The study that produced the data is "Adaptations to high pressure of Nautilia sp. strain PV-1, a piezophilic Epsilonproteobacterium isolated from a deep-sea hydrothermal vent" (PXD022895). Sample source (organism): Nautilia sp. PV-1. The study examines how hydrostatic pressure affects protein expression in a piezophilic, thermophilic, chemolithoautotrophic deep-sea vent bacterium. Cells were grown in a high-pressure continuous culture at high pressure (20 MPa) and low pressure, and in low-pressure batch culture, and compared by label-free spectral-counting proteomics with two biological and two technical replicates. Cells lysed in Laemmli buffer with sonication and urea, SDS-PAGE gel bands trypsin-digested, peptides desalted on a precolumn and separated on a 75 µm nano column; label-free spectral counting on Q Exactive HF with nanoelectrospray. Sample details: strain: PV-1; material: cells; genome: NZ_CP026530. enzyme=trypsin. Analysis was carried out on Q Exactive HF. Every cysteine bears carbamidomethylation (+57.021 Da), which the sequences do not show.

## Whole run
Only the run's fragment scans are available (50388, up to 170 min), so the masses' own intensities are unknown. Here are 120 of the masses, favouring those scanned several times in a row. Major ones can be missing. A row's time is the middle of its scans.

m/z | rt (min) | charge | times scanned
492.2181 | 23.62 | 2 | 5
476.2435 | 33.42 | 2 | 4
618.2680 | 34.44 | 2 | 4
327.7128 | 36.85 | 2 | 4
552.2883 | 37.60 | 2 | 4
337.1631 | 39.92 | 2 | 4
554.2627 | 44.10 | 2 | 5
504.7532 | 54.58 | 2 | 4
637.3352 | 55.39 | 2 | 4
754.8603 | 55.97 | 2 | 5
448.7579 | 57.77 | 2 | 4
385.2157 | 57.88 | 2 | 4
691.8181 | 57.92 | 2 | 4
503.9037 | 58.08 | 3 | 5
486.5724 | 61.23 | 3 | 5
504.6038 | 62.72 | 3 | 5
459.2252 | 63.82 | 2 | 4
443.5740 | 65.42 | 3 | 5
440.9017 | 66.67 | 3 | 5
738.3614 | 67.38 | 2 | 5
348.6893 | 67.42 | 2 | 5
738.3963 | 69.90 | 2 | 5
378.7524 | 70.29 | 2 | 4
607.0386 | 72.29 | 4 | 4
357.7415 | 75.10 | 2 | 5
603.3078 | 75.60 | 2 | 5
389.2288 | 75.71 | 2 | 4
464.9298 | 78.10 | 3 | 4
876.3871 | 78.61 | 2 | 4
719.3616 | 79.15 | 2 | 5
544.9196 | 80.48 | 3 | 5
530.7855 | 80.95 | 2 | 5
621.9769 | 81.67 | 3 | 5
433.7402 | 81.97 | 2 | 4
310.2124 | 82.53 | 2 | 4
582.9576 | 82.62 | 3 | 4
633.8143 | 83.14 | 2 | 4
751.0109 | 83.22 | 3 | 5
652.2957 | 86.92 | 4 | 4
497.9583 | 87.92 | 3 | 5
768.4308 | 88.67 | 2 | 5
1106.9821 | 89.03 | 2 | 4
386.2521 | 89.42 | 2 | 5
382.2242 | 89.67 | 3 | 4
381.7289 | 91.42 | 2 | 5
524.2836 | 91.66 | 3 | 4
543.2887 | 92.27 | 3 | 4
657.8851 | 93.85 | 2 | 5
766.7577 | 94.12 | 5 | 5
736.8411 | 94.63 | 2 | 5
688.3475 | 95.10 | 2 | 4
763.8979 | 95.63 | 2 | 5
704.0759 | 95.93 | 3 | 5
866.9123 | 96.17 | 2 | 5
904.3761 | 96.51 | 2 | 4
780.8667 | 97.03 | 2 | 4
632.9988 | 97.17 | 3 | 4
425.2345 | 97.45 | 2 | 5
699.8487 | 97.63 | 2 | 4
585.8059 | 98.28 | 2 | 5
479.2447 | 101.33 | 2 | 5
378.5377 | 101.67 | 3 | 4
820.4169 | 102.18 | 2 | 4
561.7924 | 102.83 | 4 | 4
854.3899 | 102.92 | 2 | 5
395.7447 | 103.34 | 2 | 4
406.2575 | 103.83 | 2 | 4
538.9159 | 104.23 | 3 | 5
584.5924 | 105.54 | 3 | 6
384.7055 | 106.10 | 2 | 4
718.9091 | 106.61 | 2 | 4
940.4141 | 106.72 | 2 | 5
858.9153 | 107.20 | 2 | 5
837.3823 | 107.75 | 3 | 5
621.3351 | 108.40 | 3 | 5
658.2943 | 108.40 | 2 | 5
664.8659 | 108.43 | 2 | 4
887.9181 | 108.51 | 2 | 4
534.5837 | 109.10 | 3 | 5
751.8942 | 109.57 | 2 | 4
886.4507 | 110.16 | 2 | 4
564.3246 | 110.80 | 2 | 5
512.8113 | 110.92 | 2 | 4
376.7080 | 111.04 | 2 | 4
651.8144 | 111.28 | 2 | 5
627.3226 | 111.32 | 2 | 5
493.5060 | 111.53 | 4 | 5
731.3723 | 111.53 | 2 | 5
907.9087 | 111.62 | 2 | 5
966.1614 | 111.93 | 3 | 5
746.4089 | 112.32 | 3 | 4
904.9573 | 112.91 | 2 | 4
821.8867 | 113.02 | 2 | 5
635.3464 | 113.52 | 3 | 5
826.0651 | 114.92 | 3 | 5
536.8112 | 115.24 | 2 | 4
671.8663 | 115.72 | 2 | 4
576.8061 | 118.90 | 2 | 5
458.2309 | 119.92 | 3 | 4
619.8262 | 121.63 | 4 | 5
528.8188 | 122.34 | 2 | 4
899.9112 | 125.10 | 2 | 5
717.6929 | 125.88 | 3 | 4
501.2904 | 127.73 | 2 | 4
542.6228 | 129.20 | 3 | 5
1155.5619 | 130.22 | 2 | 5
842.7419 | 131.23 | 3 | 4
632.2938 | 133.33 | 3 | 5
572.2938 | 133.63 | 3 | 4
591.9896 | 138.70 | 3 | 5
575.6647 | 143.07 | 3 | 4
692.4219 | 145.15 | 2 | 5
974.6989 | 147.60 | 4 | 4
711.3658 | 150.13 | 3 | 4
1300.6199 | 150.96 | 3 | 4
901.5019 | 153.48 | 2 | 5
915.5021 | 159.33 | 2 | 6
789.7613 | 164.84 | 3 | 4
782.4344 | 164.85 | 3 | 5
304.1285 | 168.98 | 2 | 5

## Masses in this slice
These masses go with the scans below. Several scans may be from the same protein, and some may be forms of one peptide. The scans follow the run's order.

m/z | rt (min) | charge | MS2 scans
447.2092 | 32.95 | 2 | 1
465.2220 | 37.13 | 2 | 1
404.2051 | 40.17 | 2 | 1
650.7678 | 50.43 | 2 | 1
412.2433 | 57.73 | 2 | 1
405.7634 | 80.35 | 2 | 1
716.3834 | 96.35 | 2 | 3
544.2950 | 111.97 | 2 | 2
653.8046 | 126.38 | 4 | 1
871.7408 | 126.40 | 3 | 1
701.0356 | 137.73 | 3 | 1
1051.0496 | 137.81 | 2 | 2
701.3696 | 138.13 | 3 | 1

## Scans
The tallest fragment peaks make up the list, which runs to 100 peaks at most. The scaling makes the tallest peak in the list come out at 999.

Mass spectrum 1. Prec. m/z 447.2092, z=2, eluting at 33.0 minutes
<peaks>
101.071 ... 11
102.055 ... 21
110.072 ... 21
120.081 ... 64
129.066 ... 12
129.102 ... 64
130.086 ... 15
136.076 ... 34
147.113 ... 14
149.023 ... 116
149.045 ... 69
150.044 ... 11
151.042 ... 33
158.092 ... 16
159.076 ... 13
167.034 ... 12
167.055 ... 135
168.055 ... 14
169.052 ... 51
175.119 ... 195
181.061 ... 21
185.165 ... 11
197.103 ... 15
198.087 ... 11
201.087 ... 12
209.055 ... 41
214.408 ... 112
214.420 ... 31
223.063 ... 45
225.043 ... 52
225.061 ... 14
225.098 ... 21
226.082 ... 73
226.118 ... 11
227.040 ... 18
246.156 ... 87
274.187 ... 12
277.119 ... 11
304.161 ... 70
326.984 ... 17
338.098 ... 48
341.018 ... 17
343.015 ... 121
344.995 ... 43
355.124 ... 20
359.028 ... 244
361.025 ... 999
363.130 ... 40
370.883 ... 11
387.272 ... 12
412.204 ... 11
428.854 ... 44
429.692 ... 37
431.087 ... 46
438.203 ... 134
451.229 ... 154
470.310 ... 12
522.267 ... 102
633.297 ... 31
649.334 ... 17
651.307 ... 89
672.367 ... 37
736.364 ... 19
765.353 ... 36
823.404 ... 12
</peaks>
Peak annotations:
175.119: y1 +R
304.161: y2 +E
451.229: y3 +F
522.267: y4 +A
651.307: y5 +E
765.353: y6 +N
158.092: y1-17
633.297: y5-18
225.098: b2-18
226.082: b2-17
355.124: b3-17
101.071: a1
438.203: parent-18^2
102.055: E immonium
120.081: F immonium
Peptide call: QNEAFER (99%)
Source protein: Iron-sulfur cluster-binding protein CooF (NAMH_1056, B9L9Z7, Nautilia profundicola)

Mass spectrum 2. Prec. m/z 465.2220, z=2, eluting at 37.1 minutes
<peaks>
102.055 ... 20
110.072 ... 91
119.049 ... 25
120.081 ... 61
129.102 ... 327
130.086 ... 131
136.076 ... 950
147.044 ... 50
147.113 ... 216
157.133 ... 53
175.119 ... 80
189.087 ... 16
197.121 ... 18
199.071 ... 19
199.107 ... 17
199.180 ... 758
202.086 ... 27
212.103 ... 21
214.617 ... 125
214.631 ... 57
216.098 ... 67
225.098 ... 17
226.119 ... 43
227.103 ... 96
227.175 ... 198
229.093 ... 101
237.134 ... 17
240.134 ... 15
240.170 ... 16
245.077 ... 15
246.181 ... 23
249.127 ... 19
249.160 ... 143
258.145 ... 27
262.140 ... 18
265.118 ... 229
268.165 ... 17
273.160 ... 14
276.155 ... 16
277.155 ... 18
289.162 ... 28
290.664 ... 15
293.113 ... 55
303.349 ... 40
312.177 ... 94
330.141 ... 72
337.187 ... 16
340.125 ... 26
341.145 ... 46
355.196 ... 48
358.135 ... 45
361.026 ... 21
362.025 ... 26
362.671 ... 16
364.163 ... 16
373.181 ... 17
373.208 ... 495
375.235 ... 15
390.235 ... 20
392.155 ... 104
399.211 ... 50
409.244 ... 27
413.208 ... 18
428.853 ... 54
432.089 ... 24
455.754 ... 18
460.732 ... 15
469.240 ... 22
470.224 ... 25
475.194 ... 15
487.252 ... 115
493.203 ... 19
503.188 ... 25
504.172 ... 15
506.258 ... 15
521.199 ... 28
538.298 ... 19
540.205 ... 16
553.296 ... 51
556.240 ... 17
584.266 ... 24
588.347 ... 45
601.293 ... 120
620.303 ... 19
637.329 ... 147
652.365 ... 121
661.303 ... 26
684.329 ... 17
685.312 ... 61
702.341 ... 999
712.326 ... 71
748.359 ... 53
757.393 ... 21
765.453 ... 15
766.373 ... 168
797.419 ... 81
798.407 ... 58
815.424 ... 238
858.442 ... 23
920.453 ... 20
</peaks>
Peak annotations:
147.113: y1 +K
246.181: y2 +V
409.244: y3 +Y
637.329: y5 +NN
766.373: y6 +E
293.113: b2 +YE
521.199: b4 +NN
129.102: y1-18
130.086: y1-17
506.258: y4-17
620.303: y5-17
748.359: y6-18
503.188: b4-18
504.172: b4-17
265.118: a2
493.203: a4
340.125: internal ENN-18
358.135: internal ENN
392.155: internal NNY
102.055: E immonium
136.076: Y immonium
Peptide call: YENNYVK (80%) or something unlisted (20%)
Source protein: Iron-sulfur cluster-binding protein CooF (NAMH_1056, B9L9Z7, Nautilia profundicola), if the peptide is right

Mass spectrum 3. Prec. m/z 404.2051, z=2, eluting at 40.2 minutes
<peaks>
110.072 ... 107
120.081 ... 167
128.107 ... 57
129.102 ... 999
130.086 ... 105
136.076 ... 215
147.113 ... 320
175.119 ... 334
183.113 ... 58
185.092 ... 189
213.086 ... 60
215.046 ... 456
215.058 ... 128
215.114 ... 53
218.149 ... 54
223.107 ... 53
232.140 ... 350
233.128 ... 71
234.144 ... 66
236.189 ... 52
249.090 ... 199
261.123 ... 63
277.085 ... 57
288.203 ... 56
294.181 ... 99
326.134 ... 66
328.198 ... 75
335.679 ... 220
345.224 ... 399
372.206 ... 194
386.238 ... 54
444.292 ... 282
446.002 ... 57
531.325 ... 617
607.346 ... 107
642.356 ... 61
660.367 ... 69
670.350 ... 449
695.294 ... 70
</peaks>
Peak annotations:
175.119: y1 +R
232.140: y2 +G
345.224: y3 +L
444.292: y4 +V
531.325: y5 +S
660.367: y6 +E
277.085: b2 +M(+15.99)E
215.114: y2-17
328.198: y3-17
642.356: y6-18
213.086: b2-64
249.090: a2
372.206: parent-64^2
Peptide call: M(+15.99)ESVLGR (99%)
Source protein: Phenylacetate-coenzyme A ligase (NAMH_0989, B9L9T1, Nautilia profundicola)

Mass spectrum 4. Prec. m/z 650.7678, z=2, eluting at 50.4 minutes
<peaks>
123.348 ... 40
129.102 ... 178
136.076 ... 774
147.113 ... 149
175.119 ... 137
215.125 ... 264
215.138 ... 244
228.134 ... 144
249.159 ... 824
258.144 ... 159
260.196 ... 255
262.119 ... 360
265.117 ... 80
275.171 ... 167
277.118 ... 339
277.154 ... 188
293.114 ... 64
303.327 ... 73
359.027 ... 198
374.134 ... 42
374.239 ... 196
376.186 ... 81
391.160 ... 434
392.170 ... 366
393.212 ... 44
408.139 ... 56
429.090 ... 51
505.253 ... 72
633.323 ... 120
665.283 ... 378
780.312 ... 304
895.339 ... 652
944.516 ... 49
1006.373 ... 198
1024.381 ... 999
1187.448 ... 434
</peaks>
Peak annotations:
175.119: y1 +R
392.170: y3 +GC
505.253: y4 +I
665.283: y5 +C
780.312: y6 +D
895.339: y7 +D
1024.381: y8 +E
1187.448: y9 +Y
277.154: b2 +IY
1006.373: y8-18
249.159: a2
265.117: internal YE-28
293.114: internal YE
408.139: internal YED
136.076: Y immonium
Peptide call: IYEDDCIGCR (99%)
Source protein: Iron-sulfur cluster-binding protein CooF (NAMH_1056, B9L9Z7, Nautilia profundicola)

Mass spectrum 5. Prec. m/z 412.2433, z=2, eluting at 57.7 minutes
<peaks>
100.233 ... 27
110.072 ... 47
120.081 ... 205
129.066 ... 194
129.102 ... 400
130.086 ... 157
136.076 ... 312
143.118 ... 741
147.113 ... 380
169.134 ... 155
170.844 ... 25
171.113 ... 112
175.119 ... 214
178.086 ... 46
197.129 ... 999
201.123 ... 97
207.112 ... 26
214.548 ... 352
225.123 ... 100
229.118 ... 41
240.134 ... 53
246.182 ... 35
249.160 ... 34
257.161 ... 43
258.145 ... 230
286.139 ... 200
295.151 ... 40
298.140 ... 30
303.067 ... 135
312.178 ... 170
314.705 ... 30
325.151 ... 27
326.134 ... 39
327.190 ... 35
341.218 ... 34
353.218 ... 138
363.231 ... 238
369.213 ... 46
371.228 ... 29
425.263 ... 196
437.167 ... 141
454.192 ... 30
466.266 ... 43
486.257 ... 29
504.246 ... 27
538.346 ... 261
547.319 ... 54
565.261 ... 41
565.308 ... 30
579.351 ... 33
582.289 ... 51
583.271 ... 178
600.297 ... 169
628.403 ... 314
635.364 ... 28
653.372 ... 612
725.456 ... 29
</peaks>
Peak annotations:
175.119: y1 +R
312.178: y2 +H
425.263: y3 +I
538.346: y4 +L
653.372: y5 +D
327.190: y5^2
171.113: b2 +GI
286.139: b3 +D
295.151: y2-17
635.364: y5-18
143.118: a2
258.145: a3
110.072: H immonium
Peptide call: GIDLIHR (85%) or something unlisted (15%)
Source protein: Iron-sulfur cluster-binding protein CooF (NAMH_1056, B9L9Z7, Nautilia profundicola)

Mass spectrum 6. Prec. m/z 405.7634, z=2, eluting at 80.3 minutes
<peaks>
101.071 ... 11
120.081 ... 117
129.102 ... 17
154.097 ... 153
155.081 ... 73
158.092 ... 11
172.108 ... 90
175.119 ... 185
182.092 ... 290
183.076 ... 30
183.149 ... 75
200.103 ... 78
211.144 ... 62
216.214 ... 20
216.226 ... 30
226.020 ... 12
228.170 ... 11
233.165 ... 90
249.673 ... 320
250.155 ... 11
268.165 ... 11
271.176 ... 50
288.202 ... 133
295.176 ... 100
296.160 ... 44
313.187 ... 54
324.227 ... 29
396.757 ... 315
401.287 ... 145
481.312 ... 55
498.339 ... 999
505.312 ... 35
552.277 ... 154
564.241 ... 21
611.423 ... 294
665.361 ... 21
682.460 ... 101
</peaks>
Peak annotations:
175.119: y1 +R
288.202: y2 +I
401.287: y3 +I
498.339: y4 +P
249.673: y4^2
611.423: y5 +L
682.460: y6 +A
200.103: b2 +QA
313.187: b3 +L
158.092: y1-17
271.176: y2-17
481.312: y4-17
182.092: b2-18
183.076: b2-17
295.176: b3-18
296.160: b3-17
505.312: b5-18
101.071: a1
172.108: a2
396.757: parent-18^2
183.149: internal LP-28
211.144: internal LP
324.227: internal LPI
Peptide call: QALPIIR (99%)
Source protein: Phenylacetate-coenzyme A ligase (NAMH_0989, B9L9T1, Nautilia profundicola)

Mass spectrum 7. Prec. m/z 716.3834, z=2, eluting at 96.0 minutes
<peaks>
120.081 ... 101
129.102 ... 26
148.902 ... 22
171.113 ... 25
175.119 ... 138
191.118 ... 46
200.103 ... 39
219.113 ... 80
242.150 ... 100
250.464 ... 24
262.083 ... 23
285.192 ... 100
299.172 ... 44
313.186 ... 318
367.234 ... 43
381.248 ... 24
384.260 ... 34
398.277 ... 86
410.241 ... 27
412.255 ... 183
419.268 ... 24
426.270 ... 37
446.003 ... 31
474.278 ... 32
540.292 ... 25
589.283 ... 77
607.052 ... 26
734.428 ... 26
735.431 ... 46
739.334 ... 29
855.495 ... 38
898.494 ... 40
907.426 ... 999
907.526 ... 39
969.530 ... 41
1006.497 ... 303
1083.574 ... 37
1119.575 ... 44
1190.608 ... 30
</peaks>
Peak annotations:
175.119: y1 +R
739.334: y7
907.426: y9 +PA
1006.497: y10 +V
1119.575: y11 +I
1190.608: y12 +A
171.113: b2 +IG
242.150: b3 +A
313.186: b4 +A
426.270: b5 +I
285.192: a4
398.277: a5
200.103: internal GAA
381.248: internal AIVP
120.081: F immonium
Peptide call: IGAAIVPASGGFTDR (99%)
Source protein: Phenylacetate-coenzyme A ligase (NAMH_0989, B9L9T1, Nautilia profundicola)

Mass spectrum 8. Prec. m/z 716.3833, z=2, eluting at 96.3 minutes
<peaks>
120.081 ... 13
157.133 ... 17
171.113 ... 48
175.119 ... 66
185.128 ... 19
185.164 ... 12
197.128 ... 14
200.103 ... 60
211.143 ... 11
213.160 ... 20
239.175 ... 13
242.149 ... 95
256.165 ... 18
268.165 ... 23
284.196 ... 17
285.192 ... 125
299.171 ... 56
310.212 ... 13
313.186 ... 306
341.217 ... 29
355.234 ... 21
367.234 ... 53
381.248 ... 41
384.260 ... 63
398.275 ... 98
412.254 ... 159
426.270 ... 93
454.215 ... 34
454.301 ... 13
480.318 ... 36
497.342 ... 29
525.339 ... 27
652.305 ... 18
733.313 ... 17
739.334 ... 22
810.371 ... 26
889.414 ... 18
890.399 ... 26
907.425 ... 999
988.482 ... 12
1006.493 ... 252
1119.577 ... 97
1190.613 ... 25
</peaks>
Same precursor as scan 7 and at about the same time. The peaks in common include scan 7's b4, b5, y1, y7, y9, y10, y11 and y12.
Peak annotations:
175.119: y1 +R
652.305: y6
739.334: y7 +S
810.371: y8 +A
907.425: y9 +P
454.215: y9^2
1006.493: y10 +V
1119.577: y11 +I
1190.613: y12 +A
171.113: b2 +IG
242.149: b3 +A
313.186: b4 +A
426.270: b5 +I
525.339: b6 +V
889.414: y9-18
890.399: y9-17
988.482: y10-18
285.192: a4
398.275: a5
497.342: a6
157.133: internal AI-28
185.128: internal AI
185.164: internal IV-28
197.128: internal VP
200.103: internal GAA
213.160: internal IV
256.165: internal AAI
268.165: internal VPA
284.196: internal AIV
310.212: internal IVP
355.234: internal AAIV
381.248: internal AIVP
120.081: F immonium
Peptide call: IGAAIVPASGGFTDR (99%)
Source protein: Phenylacetate-coenzyme A ligase (NAMH_0989, B9L9T1, Nautilia profundicola)

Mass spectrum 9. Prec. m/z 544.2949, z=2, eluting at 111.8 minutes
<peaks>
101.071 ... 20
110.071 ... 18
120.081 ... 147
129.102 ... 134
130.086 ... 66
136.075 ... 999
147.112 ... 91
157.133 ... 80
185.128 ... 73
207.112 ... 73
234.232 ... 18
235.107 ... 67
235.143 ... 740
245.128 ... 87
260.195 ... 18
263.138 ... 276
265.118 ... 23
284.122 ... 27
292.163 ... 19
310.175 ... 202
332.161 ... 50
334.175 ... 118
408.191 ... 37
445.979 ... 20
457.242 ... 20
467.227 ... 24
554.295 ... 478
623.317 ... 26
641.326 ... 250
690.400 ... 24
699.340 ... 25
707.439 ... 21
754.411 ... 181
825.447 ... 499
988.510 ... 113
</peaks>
Peak annotations:
147.112: y1 +K
310.175: y2 +Y
457.242: y3 +F
554.295: y4 +P
641.326: y5 +S
754.411: y6 +L
825.447: y7 +A
988.510: y8 +Y
263.138: b2 +VY
334.175: b3 +A
129.102: y1-18
130.086: y1-17
292.163: y2-18
623.317: y5-18
245.128: b2-18
235.143: a2
157.133: internal AL-28
185.128: internal AL
207.112: internal YA-28
235.107: internal YA
332.161: internal SPF
408.191: internal PFY
120.081: F immonium
136.075: Y immonium
Peptide call: VYALSPFYK (99%)
Source protein: Phenylacetate-coenzyme A ligase (NAMH_0989, B9L9T1, Nautilia profundicola)

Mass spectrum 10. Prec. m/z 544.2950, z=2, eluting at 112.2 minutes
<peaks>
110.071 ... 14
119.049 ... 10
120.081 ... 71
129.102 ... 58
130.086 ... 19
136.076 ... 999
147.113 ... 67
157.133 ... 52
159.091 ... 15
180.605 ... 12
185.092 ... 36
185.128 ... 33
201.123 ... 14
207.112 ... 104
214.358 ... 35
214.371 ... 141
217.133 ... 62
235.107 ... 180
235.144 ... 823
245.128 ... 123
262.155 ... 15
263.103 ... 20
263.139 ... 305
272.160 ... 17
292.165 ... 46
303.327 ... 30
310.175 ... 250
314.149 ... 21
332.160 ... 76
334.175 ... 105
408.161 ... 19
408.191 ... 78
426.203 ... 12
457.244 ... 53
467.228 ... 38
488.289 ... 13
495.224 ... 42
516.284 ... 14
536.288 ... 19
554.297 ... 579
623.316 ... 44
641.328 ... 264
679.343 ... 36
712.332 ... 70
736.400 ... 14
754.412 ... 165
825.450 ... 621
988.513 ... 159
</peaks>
The same precursor as scan 9 and at about the same time. Recurring here: scan 9's y1, y2, y3, y4, y5, y6, y7 and y8.
Peak annotations:
147.113: y1 +K
310.175: y2 +Y
457.244: y3 +F
554.297: y4 +P
641.328: y5 +S
754.412: y6 +L
825.450: y7 +A
988.513: y8 +Y
263.139: b2 +VY
334.175: b3 +A
129.102: y1-18
130.086: y1-17
292.165: y2-18
536.288: y4-18
623.316: y5-18
736.400: y6-18
245.128: b2-18
516.284: b5-18
235.144: a2
157.133: internal AL-28
185.092: internal SP
185.128: internal AL
201.123: internal LS
207.112: internal YA-28
235.107: internal YA
272.160: internal ALS
314.149: internal SPF-18
332.160: internal SPF
408.191: internal PFY
495.224: internal SPFY
120.081: F immonium
136.076: Y immonium
Peptide call: VYALSPFYK (99%)
Source protein: Phenylacetate-coenzyme A ligase (NAMH_0989, B9L9T1, Nautilia profundicola)

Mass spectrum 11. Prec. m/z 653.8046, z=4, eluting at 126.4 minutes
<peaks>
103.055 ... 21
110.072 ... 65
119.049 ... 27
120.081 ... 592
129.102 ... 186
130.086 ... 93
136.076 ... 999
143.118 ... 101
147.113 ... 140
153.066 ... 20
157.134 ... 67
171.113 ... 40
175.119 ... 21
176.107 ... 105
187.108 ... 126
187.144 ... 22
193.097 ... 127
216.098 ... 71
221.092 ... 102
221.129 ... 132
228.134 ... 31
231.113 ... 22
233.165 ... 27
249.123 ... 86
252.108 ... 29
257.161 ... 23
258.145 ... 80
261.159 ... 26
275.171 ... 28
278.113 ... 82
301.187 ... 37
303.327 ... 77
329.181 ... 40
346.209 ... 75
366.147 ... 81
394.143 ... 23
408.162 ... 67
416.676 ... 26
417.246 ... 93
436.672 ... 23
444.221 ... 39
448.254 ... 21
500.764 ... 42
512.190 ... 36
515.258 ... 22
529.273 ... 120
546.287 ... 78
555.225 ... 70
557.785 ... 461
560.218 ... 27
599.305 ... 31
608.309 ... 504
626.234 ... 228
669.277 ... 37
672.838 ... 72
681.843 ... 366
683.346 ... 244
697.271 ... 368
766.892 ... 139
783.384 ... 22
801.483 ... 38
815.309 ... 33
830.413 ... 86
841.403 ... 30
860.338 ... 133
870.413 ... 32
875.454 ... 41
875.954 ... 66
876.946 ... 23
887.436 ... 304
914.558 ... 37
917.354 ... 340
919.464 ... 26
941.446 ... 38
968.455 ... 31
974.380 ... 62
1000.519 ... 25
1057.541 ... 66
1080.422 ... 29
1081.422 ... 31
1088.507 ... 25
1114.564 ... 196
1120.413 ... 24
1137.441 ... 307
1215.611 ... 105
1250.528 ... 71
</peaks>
Peak annotations:
147.113: y1 +K
275.171: y2 +Q
346.209: y3 +A
417.246: y4 +A
546.287: y5 +E
683.346: y6 +H
830.413: y7 +F
887.436: y8 +G
444.221: y8^2
1000.519: y9 +L
500.764: y9^2
1057.541: y10 +G
529.273: y10^2
1114.564: y11 +G
557.785: y11^2
1215.611: y12 +T
608.309: y12^2
681.843: y13^2 +F
766.892: y15^2 +GL
876.946: y17^2 +GY
512.190: b4
626.234: b5 +N
697.271: b6 +A
860.338: b7 +Y
917.354: b8 +G
1080.422: b9 +Y
1137.441: b10 +G
1250.528: b11 +L
129.102: y1-18
130.086: y1-17
257.161: y2-18
258.145: y2-17
329.181: y3-17
870.413: y8-17
599.305: y12-18^2
672.838: y13-18^2
1120.413: b10-17
560.218: b10-18^2
187.108: a2
669.277: a6
143.118: internal GL-28
171.113: internal GL
193.097: internal YG-28
216.098: internal TGG
221.092: internal YG
221.129: internal FT-28
228.134: internal GGL
231.113: internal FT-18
233.165: internal LF-28
249.123: internal FT
252.108: internal HN
261.159: internal LF
278.113: internal GYG
110.072: H immonium
120.081: F immonium
136.076: Y immonium
1081.422: b9 isotope
Peptide call: DVCHNAYGYGLFTGGLGFHEAAQK (99%)
Source protein: Phenylacetate-coenzyme A ligase (NAMH_0989, B9L9T1, Nautilia profundicola)

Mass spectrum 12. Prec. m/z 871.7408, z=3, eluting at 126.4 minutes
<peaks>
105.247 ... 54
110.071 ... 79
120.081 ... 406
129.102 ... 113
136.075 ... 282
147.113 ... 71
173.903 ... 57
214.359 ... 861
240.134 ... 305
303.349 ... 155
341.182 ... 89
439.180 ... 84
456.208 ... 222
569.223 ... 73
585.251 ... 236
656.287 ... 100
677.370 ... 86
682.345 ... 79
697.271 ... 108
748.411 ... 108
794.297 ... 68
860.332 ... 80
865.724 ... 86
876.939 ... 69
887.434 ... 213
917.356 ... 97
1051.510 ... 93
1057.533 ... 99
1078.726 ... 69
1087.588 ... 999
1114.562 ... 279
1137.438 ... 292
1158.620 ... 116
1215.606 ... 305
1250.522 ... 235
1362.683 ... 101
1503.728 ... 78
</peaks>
Peak annotations:
147.113: y1 +K
887.434: y8
1057.533: y10 +GL
1114.562: y11 +G
1215.606: y12 +T
1362.683: y13 +F
876.939: y17^2
697.271: b6
860.332: b7 +Y
917.356: b8 +G
1137.438: b10 +YG
569.223: b10^2
1250.522: b11 +L
129.102: y1-18
865.724: parent-17^3
110.071: H immonium
120.081: F immonium
136.075: Y immonium
Peptide call: DVCHNAYGYGLFTGGLGFHEAAQK selected as M+1 (90%)
Source protein: Phenylacetate-coenzyme A ligase (NAMH_0989, B9L9T1, Nautilia profundicola)

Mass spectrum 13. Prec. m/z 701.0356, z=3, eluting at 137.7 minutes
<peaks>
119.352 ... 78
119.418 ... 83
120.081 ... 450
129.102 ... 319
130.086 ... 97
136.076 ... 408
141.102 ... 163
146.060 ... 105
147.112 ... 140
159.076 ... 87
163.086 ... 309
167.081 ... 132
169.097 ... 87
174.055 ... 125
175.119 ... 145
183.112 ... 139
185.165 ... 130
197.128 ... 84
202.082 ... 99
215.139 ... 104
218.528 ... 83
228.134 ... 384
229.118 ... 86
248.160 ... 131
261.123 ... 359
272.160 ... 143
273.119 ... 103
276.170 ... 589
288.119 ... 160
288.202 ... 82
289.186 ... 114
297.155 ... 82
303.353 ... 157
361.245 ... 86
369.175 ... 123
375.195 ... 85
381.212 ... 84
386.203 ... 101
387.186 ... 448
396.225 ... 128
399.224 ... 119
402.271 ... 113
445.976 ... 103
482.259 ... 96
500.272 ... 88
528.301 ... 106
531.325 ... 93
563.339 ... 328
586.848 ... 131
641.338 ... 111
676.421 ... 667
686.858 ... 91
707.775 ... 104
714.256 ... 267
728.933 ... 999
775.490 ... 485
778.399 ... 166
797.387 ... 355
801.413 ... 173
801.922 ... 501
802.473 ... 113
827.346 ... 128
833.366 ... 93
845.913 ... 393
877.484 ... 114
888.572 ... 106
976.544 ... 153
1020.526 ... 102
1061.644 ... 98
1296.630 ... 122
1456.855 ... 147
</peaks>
Peak annotations:
147.112: y1 +K
248.160: y2 +T
361.245: y3 +L
563.339: y5 +TT
676.421: y6 +I
775.490: y7 +V
888.572: y8 +L
801.413: y15^2
159.076: b2 +TG
288.119: b3 +E
387.186: b4 +V
500.272: b5 +L
129.102: y1-18
130.086: y1-17
686.858: y13-17^2
369.175: b4-18
482.259: b5-18
399.224: internal GEVL
Peptide call: TGEVLPDGEEGELVITTLTK (99%)
Source protein: Phenylacetate-coenzyme A ligase (NAMH_0989, B9L9T1, Nautilia profundicola)
Looks chimeric with: INSAIFPGIQGGPLVHVIAAK (3+), giving b2 228.134, y3 289.186, b4 386.203, y4 402.271, y11 1061.644, y15 1456.855

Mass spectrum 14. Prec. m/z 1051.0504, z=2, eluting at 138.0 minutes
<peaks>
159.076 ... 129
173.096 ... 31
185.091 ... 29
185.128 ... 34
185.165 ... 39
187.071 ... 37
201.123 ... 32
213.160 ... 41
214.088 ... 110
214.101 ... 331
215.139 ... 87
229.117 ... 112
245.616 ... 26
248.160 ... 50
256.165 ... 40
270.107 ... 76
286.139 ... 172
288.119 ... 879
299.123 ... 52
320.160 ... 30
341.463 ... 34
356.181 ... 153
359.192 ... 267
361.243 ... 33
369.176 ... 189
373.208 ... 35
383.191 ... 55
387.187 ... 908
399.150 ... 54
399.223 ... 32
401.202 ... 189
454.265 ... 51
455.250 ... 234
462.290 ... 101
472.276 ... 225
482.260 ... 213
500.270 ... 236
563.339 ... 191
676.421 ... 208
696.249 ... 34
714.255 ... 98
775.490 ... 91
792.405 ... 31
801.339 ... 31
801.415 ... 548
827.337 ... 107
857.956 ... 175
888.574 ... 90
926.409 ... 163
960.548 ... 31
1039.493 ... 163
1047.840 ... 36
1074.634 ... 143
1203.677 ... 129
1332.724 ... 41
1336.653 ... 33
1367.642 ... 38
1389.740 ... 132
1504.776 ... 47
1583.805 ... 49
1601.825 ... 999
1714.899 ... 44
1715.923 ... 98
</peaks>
Same neutral mass as scan 13, in a different charge state and at about the same time. Shared peaks include that scan's b5, y2, y3, y5, y6, y7, y8 and y15^2.
Peak annotations:
248.160: y2 +TK
361.243: y3 +L
462.290: y4 +T
563.339: y5 +T
676.421: y6 +I
775.490: y7 +V
888.574: y8 +L
1074.634: y10 +GE
1203.677: y11 +E
1332.724: y12 +E
1389.740: y13 +G
1504.776: y14 +D
1601.825: y15 +P
801.415: y15^2
1714.899: y16 +L
857.956: y16^2
159.076: b2 +TG
288.119: b3 +E
387.187: b4 +V
500.270: b5 +L
1583.805: y15-18
792.405: y15-18^2
270.107: b3-18
369.176: b4-18
482.260: b5-18
359.192: a4
472.276: a5
185.165: internal VL-28
187.071: internal GE
201.123: internal EV-28
213.160: internal VL
215.139: internal IT
229.117: internal EV
286.139: internal GEV
383.191: internal LPDG
399.150: internal PDGE
399.223: internal GEVL
Peptide call: TGEVLPDGEEGELVITTLTK (99%)
Source protein: Phenylacetate-coenzyme A ligase (NAMH_0989, B9L9T1, Nautilia profundicola)

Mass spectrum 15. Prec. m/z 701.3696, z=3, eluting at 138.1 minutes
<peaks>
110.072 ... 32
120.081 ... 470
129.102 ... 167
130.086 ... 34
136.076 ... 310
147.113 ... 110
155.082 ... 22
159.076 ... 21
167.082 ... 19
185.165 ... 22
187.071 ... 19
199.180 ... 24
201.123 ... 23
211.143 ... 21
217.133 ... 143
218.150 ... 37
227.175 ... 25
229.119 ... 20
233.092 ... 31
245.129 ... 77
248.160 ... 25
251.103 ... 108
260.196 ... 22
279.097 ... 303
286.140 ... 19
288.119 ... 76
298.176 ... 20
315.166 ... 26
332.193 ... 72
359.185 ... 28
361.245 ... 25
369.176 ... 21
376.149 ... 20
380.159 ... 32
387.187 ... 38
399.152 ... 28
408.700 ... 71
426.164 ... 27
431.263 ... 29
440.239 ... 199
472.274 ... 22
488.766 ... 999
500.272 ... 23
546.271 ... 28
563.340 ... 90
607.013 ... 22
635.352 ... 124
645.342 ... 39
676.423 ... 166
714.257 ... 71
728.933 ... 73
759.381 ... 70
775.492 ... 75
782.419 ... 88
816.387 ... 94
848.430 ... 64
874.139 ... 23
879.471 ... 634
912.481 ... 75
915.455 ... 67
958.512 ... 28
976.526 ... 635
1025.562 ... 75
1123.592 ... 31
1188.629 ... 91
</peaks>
Peak annotations:
147.113: y1 +K
248.160: y2 +T
361.245: y3 +L
563.340: y5 +TT
676.423: y6 +I
775.492: y7 +V
159.076: b2 +TG
288.119: b3 +E
387.187: b4 +V
500.272: b5 +L
129.102: y1-18
130.086: y1-17
369.176: b4-18
472.274: a5
Peptide call: TGEVLPDGEEGELVITTLTK selected as M+1 (90%)
Source protein: Phenylacetate-coenzyme A ligase (NAMH_0989, B9L9T1, Nautilia profundicola)

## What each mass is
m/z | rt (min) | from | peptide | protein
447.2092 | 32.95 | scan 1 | QNEAFER | Iron-sulfur cluster-binding protein CooF (B9L9Z7)
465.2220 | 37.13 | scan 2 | YENNYVK (uncertain) | Iron-sulfur cluster-binding protein CooF (B9L9Z7), if the peptide is right
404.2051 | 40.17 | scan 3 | M(+15.99)ESVLGR | Phenylacetate-coenzyme A ligase (B9L9T1)
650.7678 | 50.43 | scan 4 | IYEDDCIGCR | Iron-sulfur cluster-binding protein CooF (B9L9Z7)
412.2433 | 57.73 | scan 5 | GIDLIHR | Iron-sulfur cluster-binding protein CooF (B9L9Z7)
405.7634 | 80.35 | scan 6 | QALPIIR | Phenylacetate-coenzyme A ligase (B9L9T1)
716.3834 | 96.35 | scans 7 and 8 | IGAAIVPASGGFTDR | Phenylacetate-coenzyme A ligase (B9L9T1)
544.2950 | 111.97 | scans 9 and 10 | VYALSPFYK | Phenylacetate-coenzyme A ligase (B9L9T1)
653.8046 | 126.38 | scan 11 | DVCHNAYGYGLFTGGLGFHEAAQK | Phenylacetate-coenzyme A ligase (B9L9T1)
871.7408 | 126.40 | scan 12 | DVCHNAYGYGLFTGGLGFHEAAQK selected as M+1 | Phenylacetate-coenzyme A ligase (B9L9T1)
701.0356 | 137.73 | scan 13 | TGEVLPDGEEGELVITTLTK | Phenylacetate-coenzyme A ligase (B9L9T1)
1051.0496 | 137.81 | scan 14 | TGEVLPDGEEGELVITTLTK | Phenylacetate-coenzyme A ligase (B9L9T1)
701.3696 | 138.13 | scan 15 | TGEVLPDGEEGELVITTLTK selected as M+1 | Phenylacetate-coenzyme A ligase (B9L9T1)

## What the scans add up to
- Scans 1, 4 and 5: 3 peptides of Iron-sulfur cluster-binding protein CooF (NAMH_1056, B9L9Z7, Nautilia profundicola). These scans cover residues 42-48, 89-98 and 161-167 of its 172 residues. Scan 2 may belong here too.
- Scans 3, 6, 7, 8, 9, 10, 11, 12, 13, 14 and 15: 6 peptides of Phenylacetate-coenzyme A ligase (NAMH_0989, B9L9T1, Nautilia profundicola). These scans cover residues 29-37, 126-164, 270-296 and 319-325 of its 431 residues.